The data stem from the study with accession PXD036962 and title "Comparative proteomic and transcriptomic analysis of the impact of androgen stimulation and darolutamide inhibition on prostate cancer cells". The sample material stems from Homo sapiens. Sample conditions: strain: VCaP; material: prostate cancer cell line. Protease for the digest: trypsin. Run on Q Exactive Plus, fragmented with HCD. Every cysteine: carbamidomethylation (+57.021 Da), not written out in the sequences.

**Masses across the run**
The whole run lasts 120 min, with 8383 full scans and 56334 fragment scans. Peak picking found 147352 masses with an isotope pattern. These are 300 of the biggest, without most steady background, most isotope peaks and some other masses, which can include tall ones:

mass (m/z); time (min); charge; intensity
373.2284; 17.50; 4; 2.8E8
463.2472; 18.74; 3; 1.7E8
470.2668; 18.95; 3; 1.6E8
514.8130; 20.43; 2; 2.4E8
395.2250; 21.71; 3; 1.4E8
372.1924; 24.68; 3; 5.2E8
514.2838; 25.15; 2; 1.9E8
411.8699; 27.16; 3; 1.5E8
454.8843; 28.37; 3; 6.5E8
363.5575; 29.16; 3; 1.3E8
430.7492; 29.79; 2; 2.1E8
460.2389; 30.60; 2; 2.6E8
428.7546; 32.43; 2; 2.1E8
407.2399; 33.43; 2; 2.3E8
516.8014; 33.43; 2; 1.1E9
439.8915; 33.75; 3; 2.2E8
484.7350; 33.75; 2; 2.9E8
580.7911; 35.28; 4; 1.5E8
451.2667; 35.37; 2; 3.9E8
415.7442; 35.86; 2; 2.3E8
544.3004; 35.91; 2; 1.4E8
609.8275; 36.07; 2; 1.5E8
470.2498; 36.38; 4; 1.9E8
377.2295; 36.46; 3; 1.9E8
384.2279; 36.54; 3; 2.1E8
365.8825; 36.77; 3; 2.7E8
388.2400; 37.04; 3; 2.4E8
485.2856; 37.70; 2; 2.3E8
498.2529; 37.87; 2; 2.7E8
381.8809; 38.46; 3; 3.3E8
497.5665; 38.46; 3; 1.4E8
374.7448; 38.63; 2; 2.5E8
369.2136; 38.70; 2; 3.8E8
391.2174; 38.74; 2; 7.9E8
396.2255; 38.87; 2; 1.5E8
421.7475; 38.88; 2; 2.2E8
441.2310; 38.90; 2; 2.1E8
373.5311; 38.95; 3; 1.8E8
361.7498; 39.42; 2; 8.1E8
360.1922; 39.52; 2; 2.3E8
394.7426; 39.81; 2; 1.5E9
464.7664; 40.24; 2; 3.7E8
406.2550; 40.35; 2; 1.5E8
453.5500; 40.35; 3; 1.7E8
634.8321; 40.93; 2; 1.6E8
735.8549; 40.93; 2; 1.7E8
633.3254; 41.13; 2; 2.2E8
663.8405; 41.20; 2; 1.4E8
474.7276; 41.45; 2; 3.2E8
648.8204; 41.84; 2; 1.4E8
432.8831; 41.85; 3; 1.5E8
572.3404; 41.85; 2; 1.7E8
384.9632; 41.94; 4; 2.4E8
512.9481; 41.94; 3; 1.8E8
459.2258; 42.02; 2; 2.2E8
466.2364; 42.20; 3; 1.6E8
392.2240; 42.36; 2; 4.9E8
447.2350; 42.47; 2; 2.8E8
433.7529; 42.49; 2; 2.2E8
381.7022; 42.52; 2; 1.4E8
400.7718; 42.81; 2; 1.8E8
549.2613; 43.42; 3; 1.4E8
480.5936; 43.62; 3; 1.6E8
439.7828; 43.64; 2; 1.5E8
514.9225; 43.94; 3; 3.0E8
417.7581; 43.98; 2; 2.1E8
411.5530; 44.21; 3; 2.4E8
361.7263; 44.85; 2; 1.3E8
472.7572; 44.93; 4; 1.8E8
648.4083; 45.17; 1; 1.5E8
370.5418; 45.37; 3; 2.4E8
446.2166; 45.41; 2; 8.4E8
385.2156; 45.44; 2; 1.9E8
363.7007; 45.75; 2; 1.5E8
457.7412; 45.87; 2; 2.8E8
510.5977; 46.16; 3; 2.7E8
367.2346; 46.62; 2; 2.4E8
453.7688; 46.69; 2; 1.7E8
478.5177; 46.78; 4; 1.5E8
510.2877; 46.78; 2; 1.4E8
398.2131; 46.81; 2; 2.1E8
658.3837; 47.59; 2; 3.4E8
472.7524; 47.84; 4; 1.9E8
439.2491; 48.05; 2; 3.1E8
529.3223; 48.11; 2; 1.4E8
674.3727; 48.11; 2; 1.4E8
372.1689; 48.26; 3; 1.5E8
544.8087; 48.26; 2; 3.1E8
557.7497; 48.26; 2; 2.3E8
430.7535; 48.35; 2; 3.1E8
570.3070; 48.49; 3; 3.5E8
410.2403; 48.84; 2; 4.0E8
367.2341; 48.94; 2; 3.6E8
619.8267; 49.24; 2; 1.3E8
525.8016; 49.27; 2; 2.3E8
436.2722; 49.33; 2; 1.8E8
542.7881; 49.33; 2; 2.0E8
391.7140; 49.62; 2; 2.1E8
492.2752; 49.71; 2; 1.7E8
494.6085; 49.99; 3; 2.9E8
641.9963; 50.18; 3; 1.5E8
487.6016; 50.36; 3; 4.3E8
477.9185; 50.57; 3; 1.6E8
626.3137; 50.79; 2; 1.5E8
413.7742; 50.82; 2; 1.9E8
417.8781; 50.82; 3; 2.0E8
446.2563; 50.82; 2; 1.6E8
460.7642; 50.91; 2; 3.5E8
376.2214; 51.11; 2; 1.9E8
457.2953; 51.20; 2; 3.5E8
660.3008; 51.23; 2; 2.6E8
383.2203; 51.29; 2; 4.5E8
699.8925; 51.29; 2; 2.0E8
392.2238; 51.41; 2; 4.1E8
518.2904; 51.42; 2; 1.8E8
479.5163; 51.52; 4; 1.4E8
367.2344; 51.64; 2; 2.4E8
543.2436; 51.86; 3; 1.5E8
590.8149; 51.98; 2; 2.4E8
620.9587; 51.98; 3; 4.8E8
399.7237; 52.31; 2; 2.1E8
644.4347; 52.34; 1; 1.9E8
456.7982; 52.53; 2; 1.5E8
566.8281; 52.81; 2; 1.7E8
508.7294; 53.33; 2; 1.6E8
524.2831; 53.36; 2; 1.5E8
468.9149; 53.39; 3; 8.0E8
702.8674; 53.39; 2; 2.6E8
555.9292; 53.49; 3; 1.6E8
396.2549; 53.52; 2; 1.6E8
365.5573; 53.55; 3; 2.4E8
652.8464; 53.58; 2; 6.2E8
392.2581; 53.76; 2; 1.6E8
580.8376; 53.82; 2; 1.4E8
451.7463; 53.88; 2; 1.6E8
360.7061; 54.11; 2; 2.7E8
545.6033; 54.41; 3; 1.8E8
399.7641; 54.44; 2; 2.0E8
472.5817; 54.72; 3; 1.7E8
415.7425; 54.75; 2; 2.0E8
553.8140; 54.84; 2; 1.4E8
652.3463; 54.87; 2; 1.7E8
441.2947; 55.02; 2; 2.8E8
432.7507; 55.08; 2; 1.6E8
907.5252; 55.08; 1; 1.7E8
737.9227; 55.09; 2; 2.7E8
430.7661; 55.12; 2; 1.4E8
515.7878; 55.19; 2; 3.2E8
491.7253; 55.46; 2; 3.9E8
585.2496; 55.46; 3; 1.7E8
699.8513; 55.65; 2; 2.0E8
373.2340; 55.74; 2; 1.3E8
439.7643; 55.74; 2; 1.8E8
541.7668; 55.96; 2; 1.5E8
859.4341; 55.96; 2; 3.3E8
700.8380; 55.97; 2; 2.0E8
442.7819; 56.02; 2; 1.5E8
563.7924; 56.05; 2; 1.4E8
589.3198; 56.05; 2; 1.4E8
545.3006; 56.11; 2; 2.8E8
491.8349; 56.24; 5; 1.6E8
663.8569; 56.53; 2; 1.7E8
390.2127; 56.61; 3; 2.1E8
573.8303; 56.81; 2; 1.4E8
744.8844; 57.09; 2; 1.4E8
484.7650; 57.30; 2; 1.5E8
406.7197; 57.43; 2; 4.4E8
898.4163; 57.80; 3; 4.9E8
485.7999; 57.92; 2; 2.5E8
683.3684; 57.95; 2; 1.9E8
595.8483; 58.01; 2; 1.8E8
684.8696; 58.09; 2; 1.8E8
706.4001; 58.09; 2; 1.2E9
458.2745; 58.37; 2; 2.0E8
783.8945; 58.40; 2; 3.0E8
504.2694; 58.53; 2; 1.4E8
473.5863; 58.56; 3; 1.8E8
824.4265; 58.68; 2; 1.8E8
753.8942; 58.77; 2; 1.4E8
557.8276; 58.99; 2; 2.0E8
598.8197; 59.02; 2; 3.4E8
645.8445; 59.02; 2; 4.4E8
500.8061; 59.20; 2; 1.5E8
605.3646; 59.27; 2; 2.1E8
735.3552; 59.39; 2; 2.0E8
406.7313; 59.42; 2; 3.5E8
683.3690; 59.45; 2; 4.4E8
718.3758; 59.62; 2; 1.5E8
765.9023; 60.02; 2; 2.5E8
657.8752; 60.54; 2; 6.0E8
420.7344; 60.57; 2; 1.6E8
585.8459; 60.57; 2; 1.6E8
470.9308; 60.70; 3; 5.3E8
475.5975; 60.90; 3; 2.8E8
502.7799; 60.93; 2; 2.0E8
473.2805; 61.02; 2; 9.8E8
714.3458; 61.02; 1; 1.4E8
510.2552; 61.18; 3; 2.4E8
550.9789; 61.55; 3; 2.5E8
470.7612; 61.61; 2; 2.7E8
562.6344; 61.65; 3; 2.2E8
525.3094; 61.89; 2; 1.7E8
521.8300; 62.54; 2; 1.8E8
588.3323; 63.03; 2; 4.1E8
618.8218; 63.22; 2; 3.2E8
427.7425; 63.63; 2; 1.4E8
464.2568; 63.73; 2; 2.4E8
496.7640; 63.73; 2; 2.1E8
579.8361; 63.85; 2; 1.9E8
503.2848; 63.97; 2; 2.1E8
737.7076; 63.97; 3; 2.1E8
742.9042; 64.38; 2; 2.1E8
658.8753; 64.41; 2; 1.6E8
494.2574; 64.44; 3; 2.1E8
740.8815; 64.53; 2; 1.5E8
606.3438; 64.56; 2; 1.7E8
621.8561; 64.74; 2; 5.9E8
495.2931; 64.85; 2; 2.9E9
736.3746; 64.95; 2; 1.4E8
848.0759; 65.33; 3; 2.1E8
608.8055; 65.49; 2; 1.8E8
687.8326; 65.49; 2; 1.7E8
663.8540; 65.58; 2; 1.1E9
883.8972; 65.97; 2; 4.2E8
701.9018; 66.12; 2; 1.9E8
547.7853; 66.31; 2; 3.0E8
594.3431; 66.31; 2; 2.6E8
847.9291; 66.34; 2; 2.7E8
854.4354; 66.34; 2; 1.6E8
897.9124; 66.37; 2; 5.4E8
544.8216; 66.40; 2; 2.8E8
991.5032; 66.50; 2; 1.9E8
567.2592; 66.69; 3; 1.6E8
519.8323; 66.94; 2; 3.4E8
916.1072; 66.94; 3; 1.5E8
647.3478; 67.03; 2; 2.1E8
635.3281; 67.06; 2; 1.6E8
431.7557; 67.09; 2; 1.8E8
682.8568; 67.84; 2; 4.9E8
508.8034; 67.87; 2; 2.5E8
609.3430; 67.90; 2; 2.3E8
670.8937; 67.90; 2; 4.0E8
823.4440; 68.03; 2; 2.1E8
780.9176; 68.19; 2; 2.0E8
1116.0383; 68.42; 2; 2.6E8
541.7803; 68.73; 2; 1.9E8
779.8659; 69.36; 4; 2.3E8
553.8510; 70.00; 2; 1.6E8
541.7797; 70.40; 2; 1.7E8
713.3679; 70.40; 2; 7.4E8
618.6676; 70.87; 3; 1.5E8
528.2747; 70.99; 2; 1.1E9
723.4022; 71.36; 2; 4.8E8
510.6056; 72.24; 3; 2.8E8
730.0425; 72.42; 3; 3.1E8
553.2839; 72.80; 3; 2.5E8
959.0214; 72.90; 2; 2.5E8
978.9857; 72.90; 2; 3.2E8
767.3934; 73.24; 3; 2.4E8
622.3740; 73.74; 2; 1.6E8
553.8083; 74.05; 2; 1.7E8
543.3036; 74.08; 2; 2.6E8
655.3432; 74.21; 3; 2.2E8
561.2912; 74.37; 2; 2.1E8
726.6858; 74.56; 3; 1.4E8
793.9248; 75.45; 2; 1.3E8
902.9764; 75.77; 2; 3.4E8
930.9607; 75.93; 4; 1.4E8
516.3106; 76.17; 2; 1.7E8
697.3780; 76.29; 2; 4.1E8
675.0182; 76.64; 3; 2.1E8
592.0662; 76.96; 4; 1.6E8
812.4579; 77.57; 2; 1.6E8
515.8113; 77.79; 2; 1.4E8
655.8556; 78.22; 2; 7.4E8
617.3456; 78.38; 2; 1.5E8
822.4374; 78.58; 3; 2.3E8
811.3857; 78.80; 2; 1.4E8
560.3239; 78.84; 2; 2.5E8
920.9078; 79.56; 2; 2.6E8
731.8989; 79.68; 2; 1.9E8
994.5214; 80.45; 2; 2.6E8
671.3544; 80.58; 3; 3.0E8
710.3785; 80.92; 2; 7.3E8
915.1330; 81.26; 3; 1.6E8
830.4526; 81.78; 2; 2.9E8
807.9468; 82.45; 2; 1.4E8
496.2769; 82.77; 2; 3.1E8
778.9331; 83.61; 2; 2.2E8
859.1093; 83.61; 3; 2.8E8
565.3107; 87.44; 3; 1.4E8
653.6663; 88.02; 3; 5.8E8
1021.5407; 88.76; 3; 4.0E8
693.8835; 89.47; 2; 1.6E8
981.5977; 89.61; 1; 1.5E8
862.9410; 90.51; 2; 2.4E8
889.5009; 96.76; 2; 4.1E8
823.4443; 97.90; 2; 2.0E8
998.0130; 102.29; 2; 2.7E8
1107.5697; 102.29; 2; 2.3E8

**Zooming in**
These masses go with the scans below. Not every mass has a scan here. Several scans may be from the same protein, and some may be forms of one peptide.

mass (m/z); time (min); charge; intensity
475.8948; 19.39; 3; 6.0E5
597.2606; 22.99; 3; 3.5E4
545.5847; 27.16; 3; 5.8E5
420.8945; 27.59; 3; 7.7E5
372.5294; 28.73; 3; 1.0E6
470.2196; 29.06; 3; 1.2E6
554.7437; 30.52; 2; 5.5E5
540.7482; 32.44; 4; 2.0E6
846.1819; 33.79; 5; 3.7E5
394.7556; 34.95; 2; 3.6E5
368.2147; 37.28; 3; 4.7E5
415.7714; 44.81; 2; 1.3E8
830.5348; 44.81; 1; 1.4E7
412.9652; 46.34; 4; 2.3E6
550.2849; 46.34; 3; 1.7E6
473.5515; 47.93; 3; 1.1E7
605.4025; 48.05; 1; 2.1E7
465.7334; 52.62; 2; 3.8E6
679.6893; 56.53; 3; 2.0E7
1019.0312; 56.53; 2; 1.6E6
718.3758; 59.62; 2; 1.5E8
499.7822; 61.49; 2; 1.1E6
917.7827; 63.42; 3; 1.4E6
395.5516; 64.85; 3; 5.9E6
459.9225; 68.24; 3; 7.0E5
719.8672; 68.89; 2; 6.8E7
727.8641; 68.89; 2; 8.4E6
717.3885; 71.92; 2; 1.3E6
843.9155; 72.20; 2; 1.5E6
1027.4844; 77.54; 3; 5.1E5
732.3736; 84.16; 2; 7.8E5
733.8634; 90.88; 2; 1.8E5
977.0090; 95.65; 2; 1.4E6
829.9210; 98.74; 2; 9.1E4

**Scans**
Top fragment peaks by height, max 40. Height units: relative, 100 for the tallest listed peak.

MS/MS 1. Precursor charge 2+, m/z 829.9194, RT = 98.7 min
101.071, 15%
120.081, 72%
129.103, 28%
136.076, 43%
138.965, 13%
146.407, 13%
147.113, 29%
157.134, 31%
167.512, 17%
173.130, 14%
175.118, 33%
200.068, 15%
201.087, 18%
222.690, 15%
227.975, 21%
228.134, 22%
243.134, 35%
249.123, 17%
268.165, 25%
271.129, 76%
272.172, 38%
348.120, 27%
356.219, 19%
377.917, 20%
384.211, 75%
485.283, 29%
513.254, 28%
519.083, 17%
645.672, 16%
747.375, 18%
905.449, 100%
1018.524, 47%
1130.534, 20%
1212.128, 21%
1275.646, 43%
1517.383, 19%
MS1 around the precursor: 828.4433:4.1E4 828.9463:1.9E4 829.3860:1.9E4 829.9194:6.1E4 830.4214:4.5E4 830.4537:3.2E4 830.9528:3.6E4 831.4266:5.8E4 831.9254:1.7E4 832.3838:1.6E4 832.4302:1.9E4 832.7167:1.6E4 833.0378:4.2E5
Match: (fo)-ELLEQISAFDNVPR - 90%
Explained peaks:
101.071 → Q immonium
120.081 → F immonium
175.118 → y1
243.134 → a2
271.129 → b2
272.172 → y2
356.219 → a3
384.211 → b3
485.283 → y4
513.254 → b4
747.375 → y6
905.449 → y8
1018.524 → y9
1275.646 → y11

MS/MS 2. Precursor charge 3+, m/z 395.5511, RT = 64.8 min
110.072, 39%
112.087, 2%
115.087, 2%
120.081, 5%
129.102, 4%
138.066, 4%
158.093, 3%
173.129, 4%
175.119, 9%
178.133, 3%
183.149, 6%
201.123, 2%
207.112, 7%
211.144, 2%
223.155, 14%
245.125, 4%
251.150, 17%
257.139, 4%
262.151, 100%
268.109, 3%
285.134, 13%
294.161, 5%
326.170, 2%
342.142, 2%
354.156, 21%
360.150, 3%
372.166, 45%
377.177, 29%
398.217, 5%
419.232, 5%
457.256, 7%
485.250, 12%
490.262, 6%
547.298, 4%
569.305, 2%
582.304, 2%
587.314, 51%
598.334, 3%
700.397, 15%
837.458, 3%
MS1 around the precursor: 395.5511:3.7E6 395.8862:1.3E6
Match: HFSLLKHM(ox)R - 50%; or HFSLKLHM(ox)R - 20%
Explained peaks for the first candidate:
110.072 → H immonium
112.087 → R-NH3 immonium
120.081 → F immonium
158.093 → y1-NH3
173.129 → internal SL-CO
175.119 → y1
201.123 → internal SL
257.139 → a2
285.134 → b2
294.161 → y4++
354.156 → b3-H2O
372.166 → b3
457.256 → a4
485.250 → b4
598.334 → b5
700.397 → y5

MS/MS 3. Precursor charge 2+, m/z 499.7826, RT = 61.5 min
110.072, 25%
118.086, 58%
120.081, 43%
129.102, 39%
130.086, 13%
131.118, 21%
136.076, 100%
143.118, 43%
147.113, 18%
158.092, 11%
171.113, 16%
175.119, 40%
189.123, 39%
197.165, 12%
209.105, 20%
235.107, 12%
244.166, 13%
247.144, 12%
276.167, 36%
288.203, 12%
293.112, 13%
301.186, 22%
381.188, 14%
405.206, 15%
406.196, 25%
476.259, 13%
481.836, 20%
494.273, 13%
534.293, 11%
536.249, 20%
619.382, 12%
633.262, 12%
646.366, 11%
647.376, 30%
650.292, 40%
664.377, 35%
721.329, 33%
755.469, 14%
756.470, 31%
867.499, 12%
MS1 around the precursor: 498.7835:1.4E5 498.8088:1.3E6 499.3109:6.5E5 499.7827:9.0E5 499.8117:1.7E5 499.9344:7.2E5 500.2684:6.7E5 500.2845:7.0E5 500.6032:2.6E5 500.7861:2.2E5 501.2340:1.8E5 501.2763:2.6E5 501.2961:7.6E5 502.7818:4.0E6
Match: KIYELYAV - 99%
Explained peaks:
118.086 → y1
136.076 → Y immonium
171.113 → y2-H2O
189.123 → y2
406.196 → internal IYE
534.293 → b4
619.382 → a5
647.376 → b5

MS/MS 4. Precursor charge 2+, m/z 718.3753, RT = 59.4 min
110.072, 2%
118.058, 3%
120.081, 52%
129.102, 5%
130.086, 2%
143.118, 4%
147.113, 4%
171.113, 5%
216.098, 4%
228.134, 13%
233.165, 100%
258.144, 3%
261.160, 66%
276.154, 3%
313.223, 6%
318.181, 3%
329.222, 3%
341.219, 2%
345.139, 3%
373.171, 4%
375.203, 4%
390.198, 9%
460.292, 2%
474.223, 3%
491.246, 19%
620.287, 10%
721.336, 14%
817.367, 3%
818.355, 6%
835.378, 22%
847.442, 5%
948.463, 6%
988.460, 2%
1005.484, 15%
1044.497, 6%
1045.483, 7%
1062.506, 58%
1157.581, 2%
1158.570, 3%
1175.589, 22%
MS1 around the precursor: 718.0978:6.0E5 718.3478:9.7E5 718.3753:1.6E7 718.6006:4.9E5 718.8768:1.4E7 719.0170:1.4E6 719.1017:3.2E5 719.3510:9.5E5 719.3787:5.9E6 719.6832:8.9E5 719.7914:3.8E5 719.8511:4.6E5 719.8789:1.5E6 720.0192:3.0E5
Match: LFIGGLNTETNEK - 99%
Explained peaks:
120.081 → F immonium
129.102 → y1-H2O
130.086 → y1-NH3
143.118 → internal IG-CO
147.113 → y1
171.113 → internal IG
216.098 → internal NT
228.134 → internal LN
233.165 → a2
258.144 → y2-H2O
261.160 → b2
276.154 → y2
318.181 → internal FIG
341.219 → internal IGGL
345.139 → internal NTE
373.171 → y3-NH3
375.203 → internal FIGG
390.198 → y3
474.223 → y4-NH3
491.246 → y4
620.287 → y5
721.336 → y6
817.367 → y7-H2O
818.355 → y7-NH3
835.378 → y7
948.463 → y8
988.460 → y9-NH3
1005.484 → y9
1044.497 → y10-H2O
1045.483 → y10-NH3
1062.506 → y10
1157.581 → y11-H2O
1158.570 → y11-NH3
1175.589 → y11

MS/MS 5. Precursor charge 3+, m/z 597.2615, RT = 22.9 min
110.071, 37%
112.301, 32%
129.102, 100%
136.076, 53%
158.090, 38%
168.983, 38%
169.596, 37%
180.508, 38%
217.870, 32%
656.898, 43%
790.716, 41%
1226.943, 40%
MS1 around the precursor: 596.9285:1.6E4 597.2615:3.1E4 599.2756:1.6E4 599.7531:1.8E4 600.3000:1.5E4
Match: no confident match

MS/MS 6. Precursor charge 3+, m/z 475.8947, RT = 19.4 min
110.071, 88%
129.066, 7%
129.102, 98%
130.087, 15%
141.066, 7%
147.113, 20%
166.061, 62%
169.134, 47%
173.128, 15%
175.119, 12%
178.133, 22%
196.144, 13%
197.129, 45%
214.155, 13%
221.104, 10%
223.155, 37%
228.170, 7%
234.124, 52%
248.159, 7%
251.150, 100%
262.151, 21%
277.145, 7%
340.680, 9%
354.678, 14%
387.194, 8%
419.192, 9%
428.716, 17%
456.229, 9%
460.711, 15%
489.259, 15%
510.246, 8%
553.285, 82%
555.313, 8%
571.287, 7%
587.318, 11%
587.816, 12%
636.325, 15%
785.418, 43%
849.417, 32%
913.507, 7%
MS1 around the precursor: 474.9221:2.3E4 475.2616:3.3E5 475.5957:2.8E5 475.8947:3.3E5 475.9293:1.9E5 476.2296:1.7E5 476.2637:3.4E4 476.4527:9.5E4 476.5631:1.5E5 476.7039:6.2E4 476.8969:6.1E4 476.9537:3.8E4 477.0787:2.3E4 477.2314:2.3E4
Match: QLTVM(ox)HM(ox)PGHSR - 90%
Explained peaks:
110.071 → H immonium
175.119 → y1
214.155 → a2
262.151 → y2
277.145 → y5++
354.678 → b6-H2O++
387.194 → y7-CH4SO++
419.192 → y7++
456.229 → y4
553.285 → y5
571.287 → b5-H2O
636.325 → y6-CH4SO

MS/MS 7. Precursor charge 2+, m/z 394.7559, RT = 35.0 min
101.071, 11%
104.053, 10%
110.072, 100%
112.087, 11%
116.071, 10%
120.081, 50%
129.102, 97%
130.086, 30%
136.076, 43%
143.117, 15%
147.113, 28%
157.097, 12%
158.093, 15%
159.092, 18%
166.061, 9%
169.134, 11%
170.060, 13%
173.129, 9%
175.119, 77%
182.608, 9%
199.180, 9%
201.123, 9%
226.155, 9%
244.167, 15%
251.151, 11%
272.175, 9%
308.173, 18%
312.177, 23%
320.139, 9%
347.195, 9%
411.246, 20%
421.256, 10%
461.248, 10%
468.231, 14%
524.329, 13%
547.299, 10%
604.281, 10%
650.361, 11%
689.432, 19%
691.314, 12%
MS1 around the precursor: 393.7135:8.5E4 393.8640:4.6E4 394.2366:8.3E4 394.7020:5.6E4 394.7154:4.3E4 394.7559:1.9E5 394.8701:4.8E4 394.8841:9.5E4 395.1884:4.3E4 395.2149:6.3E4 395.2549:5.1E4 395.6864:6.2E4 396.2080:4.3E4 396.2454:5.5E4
Match: unidentified

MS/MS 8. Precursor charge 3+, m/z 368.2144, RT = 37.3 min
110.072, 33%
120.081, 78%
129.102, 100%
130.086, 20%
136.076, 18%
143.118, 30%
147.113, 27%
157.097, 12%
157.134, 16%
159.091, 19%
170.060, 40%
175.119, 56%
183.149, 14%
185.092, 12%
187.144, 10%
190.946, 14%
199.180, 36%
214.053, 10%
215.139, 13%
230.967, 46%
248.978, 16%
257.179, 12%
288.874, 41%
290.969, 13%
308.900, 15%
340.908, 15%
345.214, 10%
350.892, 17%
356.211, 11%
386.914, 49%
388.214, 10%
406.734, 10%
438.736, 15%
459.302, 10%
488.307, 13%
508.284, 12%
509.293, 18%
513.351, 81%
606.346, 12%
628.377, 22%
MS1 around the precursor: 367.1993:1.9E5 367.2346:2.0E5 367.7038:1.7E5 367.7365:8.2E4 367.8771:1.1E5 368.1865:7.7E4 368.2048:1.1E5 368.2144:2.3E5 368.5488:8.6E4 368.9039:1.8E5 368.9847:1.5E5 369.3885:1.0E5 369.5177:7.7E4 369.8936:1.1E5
Match: LLTM(ox)DPIKR - 99%
Explained peaks:
175.119 → y1
199.180 → a2
257.179 → y4++
356.211 → y6-CH4SO++
388.214 → y6++
406.734 → y7-CH4SO++
438.736 → y7++
513.351 → y4
628.377 → y5

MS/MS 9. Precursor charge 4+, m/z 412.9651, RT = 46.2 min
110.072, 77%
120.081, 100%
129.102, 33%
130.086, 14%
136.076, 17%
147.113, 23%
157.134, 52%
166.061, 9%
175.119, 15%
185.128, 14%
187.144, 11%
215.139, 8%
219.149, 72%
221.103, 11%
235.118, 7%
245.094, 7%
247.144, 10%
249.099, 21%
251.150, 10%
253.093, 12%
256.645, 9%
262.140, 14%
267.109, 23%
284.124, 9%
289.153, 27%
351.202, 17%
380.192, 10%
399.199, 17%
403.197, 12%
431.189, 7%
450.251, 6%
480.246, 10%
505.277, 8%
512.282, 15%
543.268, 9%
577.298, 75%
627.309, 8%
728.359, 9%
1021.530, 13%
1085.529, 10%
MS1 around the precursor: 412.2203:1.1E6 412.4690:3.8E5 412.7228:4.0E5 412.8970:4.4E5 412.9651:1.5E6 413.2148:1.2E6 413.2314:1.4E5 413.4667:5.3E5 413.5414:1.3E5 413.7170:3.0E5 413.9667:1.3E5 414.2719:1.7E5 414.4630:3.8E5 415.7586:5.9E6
Match: IALEHPM(ox)LTDIHDK - 99%
Explained peaks:
110.072 → H immonium
129.102 → y1-H2O
130.086 → y1-NH3
147.113 → y1
157.134 → a2
185.128 → b2
256.645 → y4++
262.140 → y2
380.192 → internal LEH
399.199 → y3
512.282 → y4
543.268 → y9++
627.309 → y5
728.359 → y6
1021.530 → y9-CH4SO
1085.529 → y9

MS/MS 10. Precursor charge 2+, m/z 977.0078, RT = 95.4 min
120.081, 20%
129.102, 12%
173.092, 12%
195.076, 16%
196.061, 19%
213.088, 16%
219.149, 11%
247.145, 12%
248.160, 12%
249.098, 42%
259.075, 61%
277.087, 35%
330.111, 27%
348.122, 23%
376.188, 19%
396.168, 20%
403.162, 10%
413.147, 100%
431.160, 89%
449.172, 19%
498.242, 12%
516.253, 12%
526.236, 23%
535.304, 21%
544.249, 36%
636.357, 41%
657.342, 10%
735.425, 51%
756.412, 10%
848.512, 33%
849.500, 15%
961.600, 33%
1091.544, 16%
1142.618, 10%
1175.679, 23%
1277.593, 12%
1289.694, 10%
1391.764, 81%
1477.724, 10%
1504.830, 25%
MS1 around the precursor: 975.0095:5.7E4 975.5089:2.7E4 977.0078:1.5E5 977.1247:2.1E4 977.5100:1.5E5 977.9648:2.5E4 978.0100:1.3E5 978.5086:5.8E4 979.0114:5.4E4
Match: EM(ox)ATISEDVIIVTSSLTK - 99%
Explained peaks:
129.102 → y1-H2O
173.092 → internal AT
213.088 → b2-CH4SO
248.160 → y2
259.075 → b2-H2O
277.087 → b2
330.111 → b3-H2O
348.122 → b3
431.160 → b4-H2O
449.172 → b4
535.304 → y5
544.249 → b5-H2O
636.357 → y6
735.425 → y7
848.512 → y8
961.600 → y9
1175.679 → y11
1391.764 → y13
1504.830 → y14

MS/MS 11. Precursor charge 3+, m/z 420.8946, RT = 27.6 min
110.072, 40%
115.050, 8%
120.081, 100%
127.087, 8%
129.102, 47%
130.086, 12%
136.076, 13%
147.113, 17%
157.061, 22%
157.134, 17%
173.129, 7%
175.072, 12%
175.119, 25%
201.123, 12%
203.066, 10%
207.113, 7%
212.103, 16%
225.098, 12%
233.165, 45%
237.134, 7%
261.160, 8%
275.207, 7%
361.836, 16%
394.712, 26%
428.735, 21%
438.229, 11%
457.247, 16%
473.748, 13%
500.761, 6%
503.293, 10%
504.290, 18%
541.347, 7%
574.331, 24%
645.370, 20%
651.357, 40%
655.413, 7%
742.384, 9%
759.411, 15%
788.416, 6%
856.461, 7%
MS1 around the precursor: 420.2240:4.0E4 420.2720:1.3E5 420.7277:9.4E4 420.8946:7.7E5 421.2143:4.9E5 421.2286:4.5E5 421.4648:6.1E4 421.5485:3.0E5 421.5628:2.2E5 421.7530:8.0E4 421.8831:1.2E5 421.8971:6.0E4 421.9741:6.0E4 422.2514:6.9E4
Match: LFSGPNAANNKK - 99%
Explained peaks:
120.081 → F immonium
129.102 → y1-H2O
130.086 → y1-NH3
147.113 → y1
212.103 → internal PN
233.165 → a2
261.160 → b2
275.207 → y2
428.735 → y8++
457.247 → y9++
500.761 → y10++
503.293 → y4
574.331 → y5
645.370 → y6
742.384 → y7-NH3
759.411 → y7
856.461 → y8

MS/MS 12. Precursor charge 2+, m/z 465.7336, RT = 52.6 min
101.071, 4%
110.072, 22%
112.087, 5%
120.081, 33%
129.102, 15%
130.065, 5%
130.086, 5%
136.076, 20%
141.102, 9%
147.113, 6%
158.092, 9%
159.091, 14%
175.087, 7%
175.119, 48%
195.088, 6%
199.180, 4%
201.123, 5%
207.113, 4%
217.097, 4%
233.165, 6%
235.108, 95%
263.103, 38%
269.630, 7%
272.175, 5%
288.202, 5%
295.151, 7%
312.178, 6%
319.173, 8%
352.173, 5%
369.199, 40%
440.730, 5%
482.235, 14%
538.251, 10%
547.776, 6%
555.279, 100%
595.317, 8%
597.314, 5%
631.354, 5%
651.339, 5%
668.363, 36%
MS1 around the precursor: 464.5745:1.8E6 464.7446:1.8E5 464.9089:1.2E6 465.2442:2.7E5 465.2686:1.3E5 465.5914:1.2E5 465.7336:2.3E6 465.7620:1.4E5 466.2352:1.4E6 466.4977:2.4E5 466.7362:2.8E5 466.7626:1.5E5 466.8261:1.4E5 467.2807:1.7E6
Match: DFIWGHR - 99%
Explained peaks:
110.072 → H immonium
112.087 → R-NH3 immonium
120.081 → F immonium
158.092 → y1-NH3
159.091 → W immonium
175.119 → y1
195.088 → internal GH
235.108 → a2
263.103 → b2
269.630 → y4-NH3++
295.151 → y2-NH3
312.178 → y2
352.173 → y3-NH3
369.199 → y3
538.251 → y4-NH3
555.279 → y4
651.339 → y5-NH3
668.363 → y5

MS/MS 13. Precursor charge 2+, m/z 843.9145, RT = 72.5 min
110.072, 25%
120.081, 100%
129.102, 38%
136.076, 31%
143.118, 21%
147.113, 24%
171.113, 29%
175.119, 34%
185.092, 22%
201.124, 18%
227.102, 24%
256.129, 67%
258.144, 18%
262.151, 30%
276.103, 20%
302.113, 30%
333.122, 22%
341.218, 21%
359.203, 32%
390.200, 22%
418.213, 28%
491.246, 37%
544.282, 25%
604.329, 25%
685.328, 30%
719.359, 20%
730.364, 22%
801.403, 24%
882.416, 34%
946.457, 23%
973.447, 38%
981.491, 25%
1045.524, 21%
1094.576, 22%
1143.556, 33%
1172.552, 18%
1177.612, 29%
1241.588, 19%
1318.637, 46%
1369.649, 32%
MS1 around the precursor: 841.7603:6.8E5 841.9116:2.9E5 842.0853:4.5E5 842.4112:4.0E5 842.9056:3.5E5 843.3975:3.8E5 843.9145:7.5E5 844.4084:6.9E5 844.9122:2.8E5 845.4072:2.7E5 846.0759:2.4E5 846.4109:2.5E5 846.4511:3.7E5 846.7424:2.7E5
Match: AVFPEGLGDAWGQPSR - 99%
Explained peaks:
120.081 → F immonium
143.118 → a2
171.113 → b2
175.119 → y1
262.151 → y2
359.203 → y3
544.282 → b5
685.328 → y13++
730.364 → y6
801.403 → y7
973.447 → y9
1143.556 → b11
1369.649 → y13

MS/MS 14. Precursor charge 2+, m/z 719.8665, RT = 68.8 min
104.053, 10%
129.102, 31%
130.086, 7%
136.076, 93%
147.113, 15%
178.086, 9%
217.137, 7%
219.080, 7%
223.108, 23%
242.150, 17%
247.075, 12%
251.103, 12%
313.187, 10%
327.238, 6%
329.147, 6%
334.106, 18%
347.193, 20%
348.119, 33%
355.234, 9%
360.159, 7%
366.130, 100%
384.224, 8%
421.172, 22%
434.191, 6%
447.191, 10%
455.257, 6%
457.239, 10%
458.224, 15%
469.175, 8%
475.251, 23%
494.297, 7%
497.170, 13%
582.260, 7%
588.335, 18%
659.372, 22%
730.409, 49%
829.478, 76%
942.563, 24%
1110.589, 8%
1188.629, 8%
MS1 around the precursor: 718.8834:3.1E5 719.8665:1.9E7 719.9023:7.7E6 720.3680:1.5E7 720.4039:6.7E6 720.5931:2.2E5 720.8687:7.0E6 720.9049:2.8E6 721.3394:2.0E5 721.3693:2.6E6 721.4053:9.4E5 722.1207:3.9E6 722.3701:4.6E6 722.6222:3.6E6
Match: YSDMIVAAIQAEK - 99%
Explained peaks:
104.053 → M immonium
129.102 → y1-H2O
130.086 → y1-NH3
136.076 → Y immonium
147.113 → y1
219.080 → internal DM-CO
223.108 → a2
242.150 → internal IQ
247.075 → internal DM
251.103 → b2
313.187 → internal AIQ
329.147 → internal QAE
334.106 → internal SDM
347.193 → y3
348.119 → b3-H2O
355.234 → internal IVAA
360.159 → internal DMI
366.130 → b3
384.224 → internal AAIQ
447.191 → internal SDMI
457.239 → y4-H2O
458.224 → y4-NH3
469.175 → a4
475.251 → y4
497.170 → b4
588.335 → y5
659.372 → y6
730.409 → y7
829.478 → y8
942.563 → y9
1188.629 → y11

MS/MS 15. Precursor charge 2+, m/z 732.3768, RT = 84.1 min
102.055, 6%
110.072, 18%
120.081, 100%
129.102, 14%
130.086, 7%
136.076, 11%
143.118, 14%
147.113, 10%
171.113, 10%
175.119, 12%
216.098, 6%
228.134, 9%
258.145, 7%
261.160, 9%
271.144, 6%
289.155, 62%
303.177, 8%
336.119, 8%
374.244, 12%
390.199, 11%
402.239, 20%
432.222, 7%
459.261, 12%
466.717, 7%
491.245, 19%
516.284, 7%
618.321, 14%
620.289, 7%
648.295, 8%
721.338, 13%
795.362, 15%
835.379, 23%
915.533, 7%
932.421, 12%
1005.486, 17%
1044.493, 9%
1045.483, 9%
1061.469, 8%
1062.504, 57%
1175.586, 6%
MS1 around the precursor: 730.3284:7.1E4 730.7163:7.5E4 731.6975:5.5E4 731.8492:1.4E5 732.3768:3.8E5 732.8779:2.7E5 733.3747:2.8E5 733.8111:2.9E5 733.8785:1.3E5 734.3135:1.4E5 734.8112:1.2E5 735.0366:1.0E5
Compared with scan 4, this peptide measures about 28.00 Da heavier. The peaks in common include scan 4's y3, y4, y5, y6, y7, y9, y10 and y11. Moved by the same mass: scan 4's b2 to 289.155.
Match: (fo)-LFIGGLNTETNEK - 90%
Explained peaks:
102.055 → E immonium
120.081 → F immonium
129.102 → y1-H2O
130.086 → y1-NH3
143.118 → internal IG-CO
147.113 → y1
171.113 → internal IG
216.098 → internal NT
228.134 → internal LN
258.145 → y2-H2O
261.160 → a2
271.144 → b2-H2O
289.155 → b2
374.244 → a3
390.199 → y3
402.239 → b3
459.261 → b4
491.245 → y4
516.284 → b5
620.289 → y5
721.338 → y6
835.379 → y7
1005.486 → y9
1044.493 → y10-H2O
1045.483 → y10-NH3
1062.504 → y10
1175.586 → y11

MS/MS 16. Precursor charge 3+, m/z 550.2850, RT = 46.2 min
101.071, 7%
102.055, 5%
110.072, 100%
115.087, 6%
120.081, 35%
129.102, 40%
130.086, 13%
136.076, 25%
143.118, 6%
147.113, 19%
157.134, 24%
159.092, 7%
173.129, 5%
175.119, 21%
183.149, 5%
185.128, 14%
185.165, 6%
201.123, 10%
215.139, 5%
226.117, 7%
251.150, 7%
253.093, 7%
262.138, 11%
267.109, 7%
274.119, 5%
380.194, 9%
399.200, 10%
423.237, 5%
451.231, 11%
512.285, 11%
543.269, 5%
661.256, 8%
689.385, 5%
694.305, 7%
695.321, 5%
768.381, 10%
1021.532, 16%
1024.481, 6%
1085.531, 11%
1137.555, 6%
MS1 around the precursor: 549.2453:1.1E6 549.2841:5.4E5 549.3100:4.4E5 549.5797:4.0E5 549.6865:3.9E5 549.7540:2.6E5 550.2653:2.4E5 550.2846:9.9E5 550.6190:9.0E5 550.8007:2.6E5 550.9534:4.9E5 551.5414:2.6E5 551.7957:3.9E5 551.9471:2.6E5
The same neutral mass as scan 9, at another charge and at about the same time. Shared peaks include that scan's b2, y1, y2, y3, y4, y9 and y9++.
Match: IALEHPM(ox)LTDIHDK - 99%
Explained peaks:
102.055 → E immonium
110.072 → H immonium
129.102 → y1-H2O
130.086 → y1-NH3
147.113 → y1
157.134 → a2
185.128 → b2
215.139 → internal LT
251.150 → internal IH
253.093 → internal HD
262.138 → y2
267.109 → internal EH
380.194 → internal LEH
399.200 → y3
451.231 → internal ALEH
512.285 → y4
543.269 → y9++
768.381 → y13++
1021.532 → y9-CH4SO
1085.531 → y9
1137.555 → b10

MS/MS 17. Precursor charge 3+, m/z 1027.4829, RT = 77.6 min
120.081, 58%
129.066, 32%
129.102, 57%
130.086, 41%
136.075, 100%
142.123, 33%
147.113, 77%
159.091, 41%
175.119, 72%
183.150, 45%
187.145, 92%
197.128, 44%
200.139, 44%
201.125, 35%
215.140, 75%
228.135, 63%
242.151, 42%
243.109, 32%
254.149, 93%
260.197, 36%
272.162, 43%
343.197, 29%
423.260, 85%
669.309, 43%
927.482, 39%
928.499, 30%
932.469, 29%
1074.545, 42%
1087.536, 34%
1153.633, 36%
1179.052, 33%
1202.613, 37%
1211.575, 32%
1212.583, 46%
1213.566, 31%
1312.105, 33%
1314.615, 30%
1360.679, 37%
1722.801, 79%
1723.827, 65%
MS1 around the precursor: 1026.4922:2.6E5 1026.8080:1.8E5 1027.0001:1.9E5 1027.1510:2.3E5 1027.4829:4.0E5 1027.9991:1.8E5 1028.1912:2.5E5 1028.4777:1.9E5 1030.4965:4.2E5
Match: LTGANSDM(ox)EEEERGDLIQFYNNIYIK isolated at M+2 - 65%; or LTGAN(deam)SDM(ox)EEEERGDLIQFYNNIYIK isolated at M+1 - 20%
Explained peaks for the first candidate:
120.081 → F immonium
129.066 → internal GA
129.102 → y1-H2O
130.086 → y1-NH3
136.075 → Y immonium
147.113 → y1
187.145 → a2
197.128 → b2-H2O
200.139 → internal NI-CO
215.140 → b2
228.135 → internal NI
242.151 → internal IQ
243.109 → internal GAN
254.149 → b3-H2O
260.197 → y2
272.162 → b3
343.197 → b4
423.260 → y3
927.482 → y7
1074.545 → y8
1202.613 → y9

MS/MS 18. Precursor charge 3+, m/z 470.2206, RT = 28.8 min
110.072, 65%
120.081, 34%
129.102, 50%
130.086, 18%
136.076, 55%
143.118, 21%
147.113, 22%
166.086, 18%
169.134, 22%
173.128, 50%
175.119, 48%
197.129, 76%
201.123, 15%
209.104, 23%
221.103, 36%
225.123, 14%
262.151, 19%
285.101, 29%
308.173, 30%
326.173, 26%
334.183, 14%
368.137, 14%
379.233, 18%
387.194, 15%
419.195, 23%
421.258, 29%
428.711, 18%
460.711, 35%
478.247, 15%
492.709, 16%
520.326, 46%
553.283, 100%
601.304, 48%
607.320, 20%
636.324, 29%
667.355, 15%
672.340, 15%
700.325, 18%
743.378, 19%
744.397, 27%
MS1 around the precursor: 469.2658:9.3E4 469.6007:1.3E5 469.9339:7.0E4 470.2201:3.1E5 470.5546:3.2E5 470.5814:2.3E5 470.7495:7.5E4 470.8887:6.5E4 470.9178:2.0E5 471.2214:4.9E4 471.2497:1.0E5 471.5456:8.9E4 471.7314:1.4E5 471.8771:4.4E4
Against scan 6, the neutral mass is about 17.02 Da lighter. Shared peaks include that scan's y1, y2, y5 and y7++.
Match: (pyro)-QLTVM(ox)HM(ox)PGHSR - 99%
Explained peaks:
110.072 → H immonium
175.119 → y1
197.129 → a2
225.123 → b2
262.151 → y2
326.173 → b3
387.194 → y7-CH4SO++
419.195 → y7++
460.711 → y8-CH4SO++
492.709 → y8++
553.283 → y5
636.324 → y6-CH4SO
700.325 → y6

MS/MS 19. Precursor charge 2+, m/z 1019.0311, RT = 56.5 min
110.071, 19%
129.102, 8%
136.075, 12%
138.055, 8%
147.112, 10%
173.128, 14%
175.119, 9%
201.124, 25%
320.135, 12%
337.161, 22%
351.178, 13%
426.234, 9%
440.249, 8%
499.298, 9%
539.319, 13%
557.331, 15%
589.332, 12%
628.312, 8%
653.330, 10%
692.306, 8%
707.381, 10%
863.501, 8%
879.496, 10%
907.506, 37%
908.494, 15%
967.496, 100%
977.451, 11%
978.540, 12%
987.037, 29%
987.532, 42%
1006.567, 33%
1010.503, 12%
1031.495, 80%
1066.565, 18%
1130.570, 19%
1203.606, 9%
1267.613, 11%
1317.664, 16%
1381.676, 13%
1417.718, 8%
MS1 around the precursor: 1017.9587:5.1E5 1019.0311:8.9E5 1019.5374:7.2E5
Match: TVVSGLVNHVPLEQM(ox)QNR - 90%
Explained peaks:
110.071 → H immonium
173.128 → a2
175.119 → y1
201.124 → b2
351.178 → internal VNH
426.234 → b5-H2O
539.319 → b6-H2O
557.331 → b6
628.312 → y5-CH4SO
692.306 → y5
907.506 → b9
967.496 → y8-CH4SO
987.037 → precursor-CH4SO++
987.532 → precursor-CH4SO++ isotope
1006.567 → b10
1010.503 → precursor-NH3++
1031.495 → y8
1066.565 → y9-CH4SO
1130.570 → y9
1267.613 → y10
1317.664 → y11-CH4SO
1381.676 → y11

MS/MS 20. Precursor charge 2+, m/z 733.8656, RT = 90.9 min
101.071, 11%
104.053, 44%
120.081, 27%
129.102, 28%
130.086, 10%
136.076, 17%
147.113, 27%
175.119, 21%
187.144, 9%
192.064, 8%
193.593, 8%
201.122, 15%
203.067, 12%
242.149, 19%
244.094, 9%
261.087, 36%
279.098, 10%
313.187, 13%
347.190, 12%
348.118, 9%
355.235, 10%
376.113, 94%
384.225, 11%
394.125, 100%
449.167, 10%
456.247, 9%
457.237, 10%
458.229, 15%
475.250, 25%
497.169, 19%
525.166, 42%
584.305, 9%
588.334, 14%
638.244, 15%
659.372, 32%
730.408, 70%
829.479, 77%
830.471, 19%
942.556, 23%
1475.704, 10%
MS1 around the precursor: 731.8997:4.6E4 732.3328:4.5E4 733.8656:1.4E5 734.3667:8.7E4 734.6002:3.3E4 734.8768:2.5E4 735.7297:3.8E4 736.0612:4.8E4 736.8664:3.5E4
Compared with scan 14, the neutral mass is about 28.00 Da heavier. Shared peaks include that scan's y1, y3, y4, y5, y6, y7, y8 and y9. Shifted by that mass: that scan's b2 to 279.098, b3 to 394.125, b4 to 525.166.
Match: (fo)-YSDMIVAAIQAEK - 90%
Explained peaks:
101.071 → Q immonium
104.053 → M immonium
129.102 → y1-H2O
130.086 → y1-NH3
136.076 → Y immonium
147.113 → y1
192.064 → b1
203.067 → internal SD
242.149 → internal IQ
261.087 → b2-H2O
279.098 → b2
313.187 → internal AIQ
347.190 → y3
355.235 → internal IVAA
376.113 → b3-H2O
384.225 → internal AAIQ
394.125 → b3
457.237 → y4-H2O
458.229 → y4-NH3
475.250 → y4
497.169 → a4
525.166 → b4
588.334 → y5
638.244 → b5
659.372 → y6
730.408 → y7
829.479 → y8
942.556 → y9

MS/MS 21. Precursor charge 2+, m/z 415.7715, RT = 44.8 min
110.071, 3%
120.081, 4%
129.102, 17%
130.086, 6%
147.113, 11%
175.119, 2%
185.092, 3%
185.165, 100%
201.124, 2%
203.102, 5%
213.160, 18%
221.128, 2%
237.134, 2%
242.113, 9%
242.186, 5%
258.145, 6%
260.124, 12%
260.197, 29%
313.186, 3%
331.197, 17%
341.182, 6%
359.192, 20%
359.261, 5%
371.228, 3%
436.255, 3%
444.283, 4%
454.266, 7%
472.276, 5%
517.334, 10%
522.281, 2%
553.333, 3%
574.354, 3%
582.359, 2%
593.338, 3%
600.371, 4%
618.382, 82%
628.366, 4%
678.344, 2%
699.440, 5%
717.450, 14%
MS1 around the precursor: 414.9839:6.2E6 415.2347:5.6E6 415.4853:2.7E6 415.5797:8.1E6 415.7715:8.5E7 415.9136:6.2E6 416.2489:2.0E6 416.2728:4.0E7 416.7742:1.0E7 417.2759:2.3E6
Match: LVTTGVLK - 90%
Explained peaks:
129.102 → y1-H2O
130.086 → y1-NH3
147.113 → y1
185.092 → internal TT-H2O
185.165 → a2
201.124 → internal VT
203.102 → internal TT
213.160 → b2
242.113 → internal TTG-H2O
242.186 → y2-H2O
258.145 → internal TGV
260.124 → internal TTG
260.197 → y2
359.192 → internal VTTG
359.261 → y3
371.228 → internal TGVL
444.283 → a5
454.266 → b5-H2O
472.276 → b5
517.334 → y5
553.333 → b6-H2O
600.371 → y6-H2O
618.382 → y6
699.440 → y7-H2O
717.450 → y7

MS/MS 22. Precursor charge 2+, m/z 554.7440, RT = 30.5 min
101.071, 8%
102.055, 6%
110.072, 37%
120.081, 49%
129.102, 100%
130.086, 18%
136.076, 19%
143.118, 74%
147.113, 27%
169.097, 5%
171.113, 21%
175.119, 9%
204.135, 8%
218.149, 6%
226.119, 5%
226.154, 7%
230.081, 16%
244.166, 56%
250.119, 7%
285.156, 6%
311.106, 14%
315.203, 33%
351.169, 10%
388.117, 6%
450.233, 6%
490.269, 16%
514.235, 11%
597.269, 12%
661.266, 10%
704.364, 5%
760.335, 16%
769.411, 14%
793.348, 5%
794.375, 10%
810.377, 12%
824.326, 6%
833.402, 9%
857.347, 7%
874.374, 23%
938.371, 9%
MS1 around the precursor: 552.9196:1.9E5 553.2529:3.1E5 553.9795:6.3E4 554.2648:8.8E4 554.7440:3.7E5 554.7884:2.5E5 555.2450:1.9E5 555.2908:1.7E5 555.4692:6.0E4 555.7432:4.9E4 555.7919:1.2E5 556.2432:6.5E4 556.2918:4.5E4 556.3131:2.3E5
Match: AVNYM(ox)YM(ox)GK - 99%
Explained peaks:
129.102 → y1-H2O
130.086 → y1-NH3
136.076 → Y immonium
143.118 → a2
147.113 → y1
171.113 → b2
204.135 → y2
285.156 → b3
351.169 → y3
450.233 → y4-CH4SO
514.235 → y4
597.269 → y5-CH4SO
661.266 → y5
760.335 → y6-CH4SO
824.326 → y6
874.374 → y7-CH4SO
938.371 → y7

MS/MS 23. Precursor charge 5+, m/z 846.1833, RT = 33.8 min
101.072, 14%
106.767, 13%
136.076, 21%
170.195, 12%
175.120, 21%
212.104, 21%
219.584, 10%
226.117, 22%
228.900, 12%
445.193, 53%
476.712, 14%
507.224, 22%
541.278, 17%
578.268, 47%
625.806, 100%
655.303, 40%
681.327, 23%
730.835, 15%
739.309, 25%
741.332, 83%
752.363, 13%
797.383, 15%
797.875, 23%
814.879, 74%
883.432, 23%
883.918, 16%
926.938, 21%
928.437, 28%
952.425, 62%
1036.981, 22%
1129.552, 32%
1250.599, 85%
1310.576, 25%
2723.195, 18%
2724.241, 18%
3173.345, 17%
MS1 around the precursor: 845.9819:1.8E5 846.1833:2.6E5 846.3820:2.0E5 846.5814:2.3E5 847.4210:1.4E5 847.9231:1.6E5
Match: SNPHAAYPNPGPSTSQPQSSM(ox)GYSATSQQPPQYSHQTHR isolated at M+2 - 65%; or SNPHAAYPNPGPSTSQPQ(deam)SSM(ox)GYSATSQQPPQYSHQTHR isolated at M+1 - 20%
Explained peaks for the first candidate:
101.072 → Q immonium
136.076 → Y immonium
175.120 → y1
212.104 → internal NP
226.117 → internal QP
476.712 → b9++
507.224 → b5
541.278 → y4
578.268 → b6
625.806 → y10++
681.327 → y11-NH3++
730.835 → b15-H2O++
741.332 → b7
797.383 → y13++
883.432 → y15++
926.938 → y16++
928.437 → y7
952.425 → b9
1036.981 → y18++
1250.599 → y10

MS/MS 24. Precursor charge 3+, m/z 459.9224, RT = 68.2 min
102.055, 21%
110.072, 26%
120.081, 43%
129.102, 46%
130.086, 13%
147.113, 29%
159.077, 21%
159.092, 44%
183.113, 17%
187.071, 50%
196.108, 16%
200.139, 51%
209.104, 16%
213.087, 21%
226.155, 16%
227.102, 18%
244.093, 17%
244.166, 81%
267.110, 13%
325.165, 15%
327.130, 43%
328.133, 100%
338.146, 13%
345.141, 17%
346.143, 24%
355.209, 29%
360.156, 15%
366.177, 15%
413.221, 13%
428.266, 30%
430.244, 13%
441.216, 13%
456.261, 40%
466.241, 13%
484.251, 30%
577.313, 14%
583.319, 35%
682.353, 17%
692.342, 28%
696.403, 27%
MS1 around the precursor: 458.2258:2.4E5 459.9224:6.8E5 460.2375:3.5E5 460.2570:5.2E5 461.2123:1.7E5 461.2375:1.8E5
Match: (fo)-KWLPELVEHAK - 60%
Explained peaks:
102.055 → E immonium
110.072 → H immonium
129.102 → a1
130.086 → y1-NH3
147.113 → y1
159.092 → W immonium
200.139 → y2-H2O
325.165 → b2-H2O
338.146 → internal EHA
355.209 → y3
366.177 → internal VEH
428.266 → a3
456.261 → b3
466.241 → y4-H2O
484.251 → y4
583.319 → y5
682.353 → b5
696.403 → y6

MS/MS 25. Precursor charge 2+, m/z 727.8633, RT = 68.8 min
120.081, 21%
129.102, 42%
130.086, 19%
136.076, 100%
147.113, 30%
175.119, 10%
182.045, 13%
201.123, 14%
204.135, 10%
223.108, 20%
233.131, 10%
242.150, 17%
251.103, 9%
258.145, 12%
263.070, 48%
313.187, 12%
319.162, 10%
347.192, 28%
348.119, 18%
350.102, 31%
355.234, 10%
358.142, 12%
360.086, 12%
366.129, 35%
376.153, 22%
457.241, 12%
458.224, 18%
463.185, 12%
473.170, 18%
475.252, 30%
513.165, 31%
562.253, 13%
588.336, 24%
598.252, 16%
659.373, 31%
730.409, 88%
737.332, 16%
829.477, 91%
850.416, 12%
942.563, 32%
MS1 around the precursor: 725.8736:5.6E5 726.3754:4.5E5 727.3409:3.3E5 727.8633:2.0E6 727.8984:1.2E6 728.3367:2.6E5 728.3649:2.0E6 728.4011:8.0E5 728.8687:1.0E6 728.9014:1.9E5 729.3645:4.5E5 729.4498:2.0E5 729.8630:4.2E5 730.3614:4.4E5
Against scan 14, this peptide measures about 15.99 Da heavier. Shared peaks include scan 14's y1, y3, y4, y5, y6, y7, y8 and y9. Shifted by that mass: that scan's b4 to 513.165.
Match: YSDM(ox)IVAAIQAEK - 99%
Explained peaks:
129.102 → y1-H2O
130.086 → y1-NH3
136.076 → Y immonium
147.113 → y1
223.108 → a2
242.150 → internal IQ
251.103 → b2
258.145 → y2-H2O
263.070 → internal DM(ox)
313.187 → internal AIQ
347.192 → y3
348.119 → b3-H2O
350.102 → internal SDM(ox)
355.234 → internal IVAA
366.129 → b3
376.153 → internal DM(ox)I
457.241 → y4-H2O
458.224 → y4-NH3
463.185 → internal SDM(ox)I
475.252 → y4
513.165 → b4
562.253 → b5-CH4SO
588.336 → y5
659.373 → y6
730.409 → y7
829.477 → y8
942.563 → y9

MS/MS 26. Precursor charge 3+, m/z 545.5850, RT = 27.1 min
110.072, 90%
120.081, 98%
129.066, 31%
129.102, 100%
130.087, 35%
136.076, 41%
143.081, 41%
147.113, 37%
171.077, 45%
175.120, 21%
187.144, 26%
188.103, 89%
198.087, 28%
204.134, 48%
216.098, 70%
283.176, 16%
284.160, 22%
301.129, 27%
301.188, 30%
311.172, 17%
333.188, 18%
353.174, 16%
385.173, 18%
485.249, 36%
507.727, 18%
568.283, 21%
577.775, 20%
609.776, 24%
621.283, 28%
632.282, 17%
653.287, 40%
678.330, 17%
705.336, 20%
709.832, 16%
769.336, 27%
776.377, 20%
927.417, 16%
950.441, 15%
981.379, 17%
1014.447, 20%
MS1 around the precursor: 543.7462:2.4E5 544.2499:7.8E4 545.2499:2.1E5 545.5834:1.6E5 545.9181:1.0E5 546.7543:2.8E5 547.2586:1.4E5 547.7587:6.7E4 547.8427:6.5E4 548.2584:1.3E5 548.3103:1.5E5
Match: NTLSGFSSAHM(ox)GSHGK isolated at M+1 - 99%
Explained peaks:
110.072 → H immonium
120.081 → F immonium
129.102 → y1-H2O
130.087 → y1-NH3
147.113 → y1
188.103 → a2
198.087 → b2-H2O
204.134 → y2
216.098 → b2
301.188 → a3
311.172 → b3-H2O
353.174 → y7-CH4SO++
385.173 → y7++
485.249 → y5
507.727 → y10++
568.283 → y6-CH4SO
577.775 → y12-CH4SO++
609.776 → y12++
621.283 → y13-CH4SO++
632.282 → y6
653.287 → y13++
709.832 → y14++
769.336 → y7
776.377 → y8-CH4SO
927.417 → y9
950.441 → y10-CH4SO
1014.447 → y10

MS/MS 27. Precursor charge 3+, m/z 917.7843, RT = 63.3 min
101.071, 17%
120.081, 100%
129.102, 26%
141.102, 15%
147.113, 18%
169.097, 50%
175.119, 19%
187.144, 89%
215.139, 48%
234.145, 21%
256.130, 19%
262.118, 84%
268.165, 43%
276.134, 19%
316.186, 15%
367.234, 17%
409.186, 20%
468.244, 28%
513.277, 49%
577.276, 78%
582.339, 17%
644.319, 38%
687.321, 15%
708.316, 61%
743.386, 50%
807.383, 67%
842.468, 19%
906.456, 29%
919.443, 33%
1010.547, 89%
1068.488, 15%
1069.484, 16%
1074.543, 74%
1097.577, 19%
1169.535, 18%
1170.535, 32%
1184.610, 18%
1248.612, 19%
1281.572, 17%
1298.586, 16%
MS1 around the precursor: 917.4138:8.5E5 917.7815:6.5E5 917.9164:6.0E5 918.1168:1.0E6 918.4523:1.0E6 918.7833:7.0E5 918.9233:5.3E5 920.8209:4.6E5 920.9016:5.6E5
Match: TITSQWKEEDATLSSPAVVMPTM(ox)GR - 90%
Explained peaks:
101.071 → Q immonium
175.119 → y1
187.144 → a2
215.139 → b2
256.130 → internal SPA
268.165 → internal PAV
316.186 → b3
367.234 → internal PAVV
513.277 → y5-CH4SO
577.276 → y5
644.319 → y6-CH4SO
687.321 → b12-NH3++
708.316 → y6
743.386 → y7-CH4SO
807.383 → y7
906.456 → y8
1010.547 → y10-CH4SO
1074.543 → y10
1097.577 → y11-CH4SO
1184.610 → y12-CH4SO
1248.612 → y12

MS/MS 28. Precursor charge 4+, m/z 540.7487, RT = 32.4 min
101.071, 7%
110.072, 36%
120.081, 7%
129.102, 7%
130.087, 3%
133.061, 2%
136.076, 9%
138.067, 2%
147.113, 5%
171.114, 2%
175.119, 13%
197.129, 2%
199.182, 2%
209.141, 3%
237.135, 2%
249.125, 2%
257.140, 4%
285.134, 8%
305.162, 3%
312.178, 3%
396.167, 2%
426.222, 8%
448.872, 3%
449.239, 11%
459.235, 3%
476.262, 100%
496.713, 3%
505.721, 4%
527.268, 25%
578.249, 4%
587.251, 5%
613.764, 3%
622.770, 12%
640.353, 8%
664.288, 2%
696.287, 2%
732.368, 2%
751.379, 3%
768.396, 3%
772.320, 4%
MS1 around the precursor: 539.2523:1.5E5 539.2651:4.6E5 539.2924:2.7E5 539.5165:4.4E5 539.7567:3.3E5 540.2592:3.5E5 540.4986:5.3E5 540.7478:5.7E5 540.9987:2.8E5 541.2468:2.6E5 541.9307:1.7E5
Match: HFEETQHTYAM(ox)QLTNHR isolated at M+1 - 99%
Explained peaks:
101.071 → Q immonium
110.072 → H immonium
120.081 → F immonium
136.076 → Y immonium
175.119 → y1
257.140 → a2
285.134 → b2
312.178 → y2
396.167 → b3-H2O
426.222 → y3
496.713 → b8-H2O++
505.721 → b8++
527.268 → y4
578.249 → b9-H2O++
587.251 → b9++
613.764 → b10-H2O++
622.770 → b10++
640.353 → y5
696.287 → b11++
751.379 → y6-NH3
772.320 → b6

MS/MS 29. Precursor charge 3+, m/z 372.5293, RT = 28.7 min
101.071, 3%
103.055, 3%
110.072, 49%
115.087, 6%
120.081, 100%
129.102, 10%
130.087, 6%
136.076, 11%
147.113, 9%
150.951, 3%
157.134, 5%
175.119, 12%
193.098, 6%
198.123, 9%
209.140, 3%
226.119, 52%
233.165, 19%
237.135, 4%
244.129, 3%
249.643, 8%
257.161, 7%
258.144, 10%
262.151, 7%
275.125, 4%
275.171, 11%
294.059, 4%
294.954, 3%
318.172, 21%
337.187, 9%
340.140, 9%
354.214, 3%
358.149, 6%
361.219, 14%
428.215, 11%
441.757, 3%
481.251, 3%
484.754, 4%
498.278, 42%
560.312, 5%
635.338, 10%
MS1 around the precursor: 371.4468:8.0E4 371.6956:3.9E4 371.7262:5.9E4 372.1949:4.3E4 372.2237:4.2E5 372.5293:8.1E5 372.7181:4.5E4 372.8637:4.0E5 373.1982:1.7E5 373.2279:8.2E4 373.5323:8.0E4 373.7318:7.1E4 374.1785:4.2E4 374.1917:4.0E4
Match: FLGYHHVSR - 99%
Explained peaks:
110.072 → H immonium
120.081 → F immonium
136.076 → Y immonium
175.119 → y1
209.140 → internal HV-CO
233.165 → a2
237.135 → internal HV
249.643 → y4++
262.151 → y2
275.125 → internal HH
318.172 → y5++
358.149 → internal GYH
361.219 → y3
428.215 → y7++
484.754 → y8++
498.278 → y4
635.338 → y5

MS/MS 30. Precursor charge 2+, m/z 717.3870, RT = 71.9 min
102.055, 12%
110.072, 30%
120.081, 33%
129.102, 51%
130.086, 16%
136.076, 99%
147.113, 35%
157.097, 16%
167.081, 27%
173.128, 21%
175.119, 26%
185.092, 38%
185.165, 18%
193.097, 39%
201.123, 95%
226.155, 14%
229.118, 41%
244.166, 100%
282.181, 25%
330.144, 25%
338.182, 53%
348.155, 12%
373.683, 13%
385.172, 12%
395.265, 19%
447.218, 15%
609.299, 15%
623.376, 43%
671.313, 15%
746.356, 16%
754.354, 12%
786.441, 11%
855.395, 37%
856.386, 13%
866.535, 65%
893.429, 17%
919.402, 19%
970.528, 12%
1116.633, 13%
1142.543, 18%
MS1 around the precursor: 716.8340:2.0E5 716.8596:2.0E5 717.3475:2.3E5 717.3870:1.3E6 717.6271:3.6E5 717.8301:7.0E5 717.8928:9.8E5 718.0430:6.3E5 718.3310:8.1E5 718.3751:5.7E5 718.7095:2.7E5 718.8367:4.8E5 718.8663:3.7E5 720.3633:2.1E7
Match: GYPSYPALIIDPK - 90%
Explained peaks:
129.102 → y1-H2O
130.086 → y1-NH3
136.076 → Y immonium
147.113 → y1
193.097 → a2
226.155 → y2-H2O
244.166 → y2
282.181 → internal PAL
330.144 → internal YPS-H2O
348.155 → internal YPS
395.265 → internal PALI
623.376 → internal PALIID
866.535 → y8
1116.633 → y10

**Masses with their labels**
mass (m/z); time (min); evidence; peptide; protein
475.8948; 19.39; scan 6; QLTVM(ox)HM(ox)PGHSR; MBLAC2
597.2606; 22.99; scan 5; unknown; -
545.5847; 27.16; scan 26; NTLSGFSSAHM(ox)GSHGK isolated at M+1; SBF1
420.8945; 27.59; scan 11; LFSGPNAANNKK; STRBP
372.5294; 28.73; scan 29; FLGYHHVSR; SBF1
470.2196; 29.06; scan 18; (pyro)-QLTVM(ox)HM(ox)PGHSR; MBLAC2
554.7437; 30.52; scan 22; AVNYM(ox)YM(ox)GK; PTGR3
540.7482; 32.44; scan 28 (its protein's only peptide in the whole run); HFEETQHTYAM(ox)QLTNHR isolated at M+1; BRAP (rests on one peptide)
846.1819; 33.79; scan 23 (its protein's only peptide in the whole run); SNPHAAYPNPGPSTSQPQSSM(ox)GYSATSQQPPQYSHQTHR isolated at M+2 (uncertain); CDK8 (rests on one peptide)
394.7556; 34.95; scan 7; unknown; -
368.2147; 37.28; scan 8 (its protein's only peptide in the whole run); LLTM(ox)DPIKR; CDK8 (rests on one peptide)
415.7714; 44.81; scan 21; LVTTGVLK; H1-0
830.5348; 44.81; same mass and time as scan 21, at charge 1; LVTTGVLK; H1-0
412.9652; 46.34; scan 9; IALEHPM(ox)LTDIHDK; MKLN1
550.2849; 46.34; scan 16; IALEHPM(ox)LTDIHDK; MKLN1
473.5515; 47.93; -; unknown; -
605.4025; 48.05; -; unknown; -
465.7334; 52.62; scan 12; DFIWGHR; POFUT2
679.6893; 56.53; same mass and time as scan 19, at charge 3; TVVSGLVNHVPLEQM(ox)QNR; AIMP1
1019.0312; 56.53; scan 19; TVVSGLVNHVPLEQM(ox)QNR; AIMP1
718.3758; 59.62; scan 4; LFIGGLNTETNEK; RBMX (or a close relative)
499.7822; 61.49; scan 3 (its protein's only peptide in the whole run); KIYELYAV; TMEM11 (rests on one peptide)
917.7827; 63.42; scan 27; TITSQWKEEDATLSSPAVVMPTM(ox)GR; ALDH6A1
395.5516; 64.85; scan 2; HFSLLKHM(ox)R (uncertain); -
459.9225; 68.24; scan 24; (fo)-KWLPELVEHAK (uncertain); ALDH6A1, if the peptide is right
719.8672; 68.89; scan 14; YSDMIVAAIQAEK; H1-0
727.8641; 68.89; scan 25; YSDM(ox)IVAAIQAEK; H1-0
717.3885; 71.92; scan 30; GYPSYPALIIDPK; BRPF1 (or a close relative)
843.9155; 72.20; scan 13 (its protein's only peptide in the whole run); AVFPEGLGDAWGQPSR; SIM2 (rests on one peptide)
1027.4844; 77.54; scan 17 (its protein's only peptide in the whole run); LTGANSDM(ox)EEEERGDLIQFYNNIYIK isolated at M+2 (uncertain); RBL2 (rests on one peptide)
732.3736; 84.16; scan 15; (fo)-LFIGGLNTETNEK; RBMX (or a close relative)
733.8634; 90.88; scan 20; (fo)-YSDMIVAAIQAEK; H1-0
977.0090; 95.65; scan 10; EM(ox)ATISEDVIIVTSSLTK; COPG2
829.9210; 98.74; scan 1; (fo)-ELLEQISAFDNVPR; LYAR

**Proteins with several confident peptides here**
- Scans 8 and 23: 2 peptides of Cyclin-dependent kinase 8 (CDK8, P49336). These scans cover residues 315-323 and 425-463 of its 464 residues.
- Scans 14, 20, 21 and 25: 2 peptides of Histone H1.0 (H1-0, P07305). These scans cover residues 28-40 and 75-82 of its 194 residues.
- Scans 26 and 29: 2 peptides of Myotubularin-related protein 5 (SBF1, O95248). These scans cover residues 1263-1278 and 1511-1519 of its 1868 residues.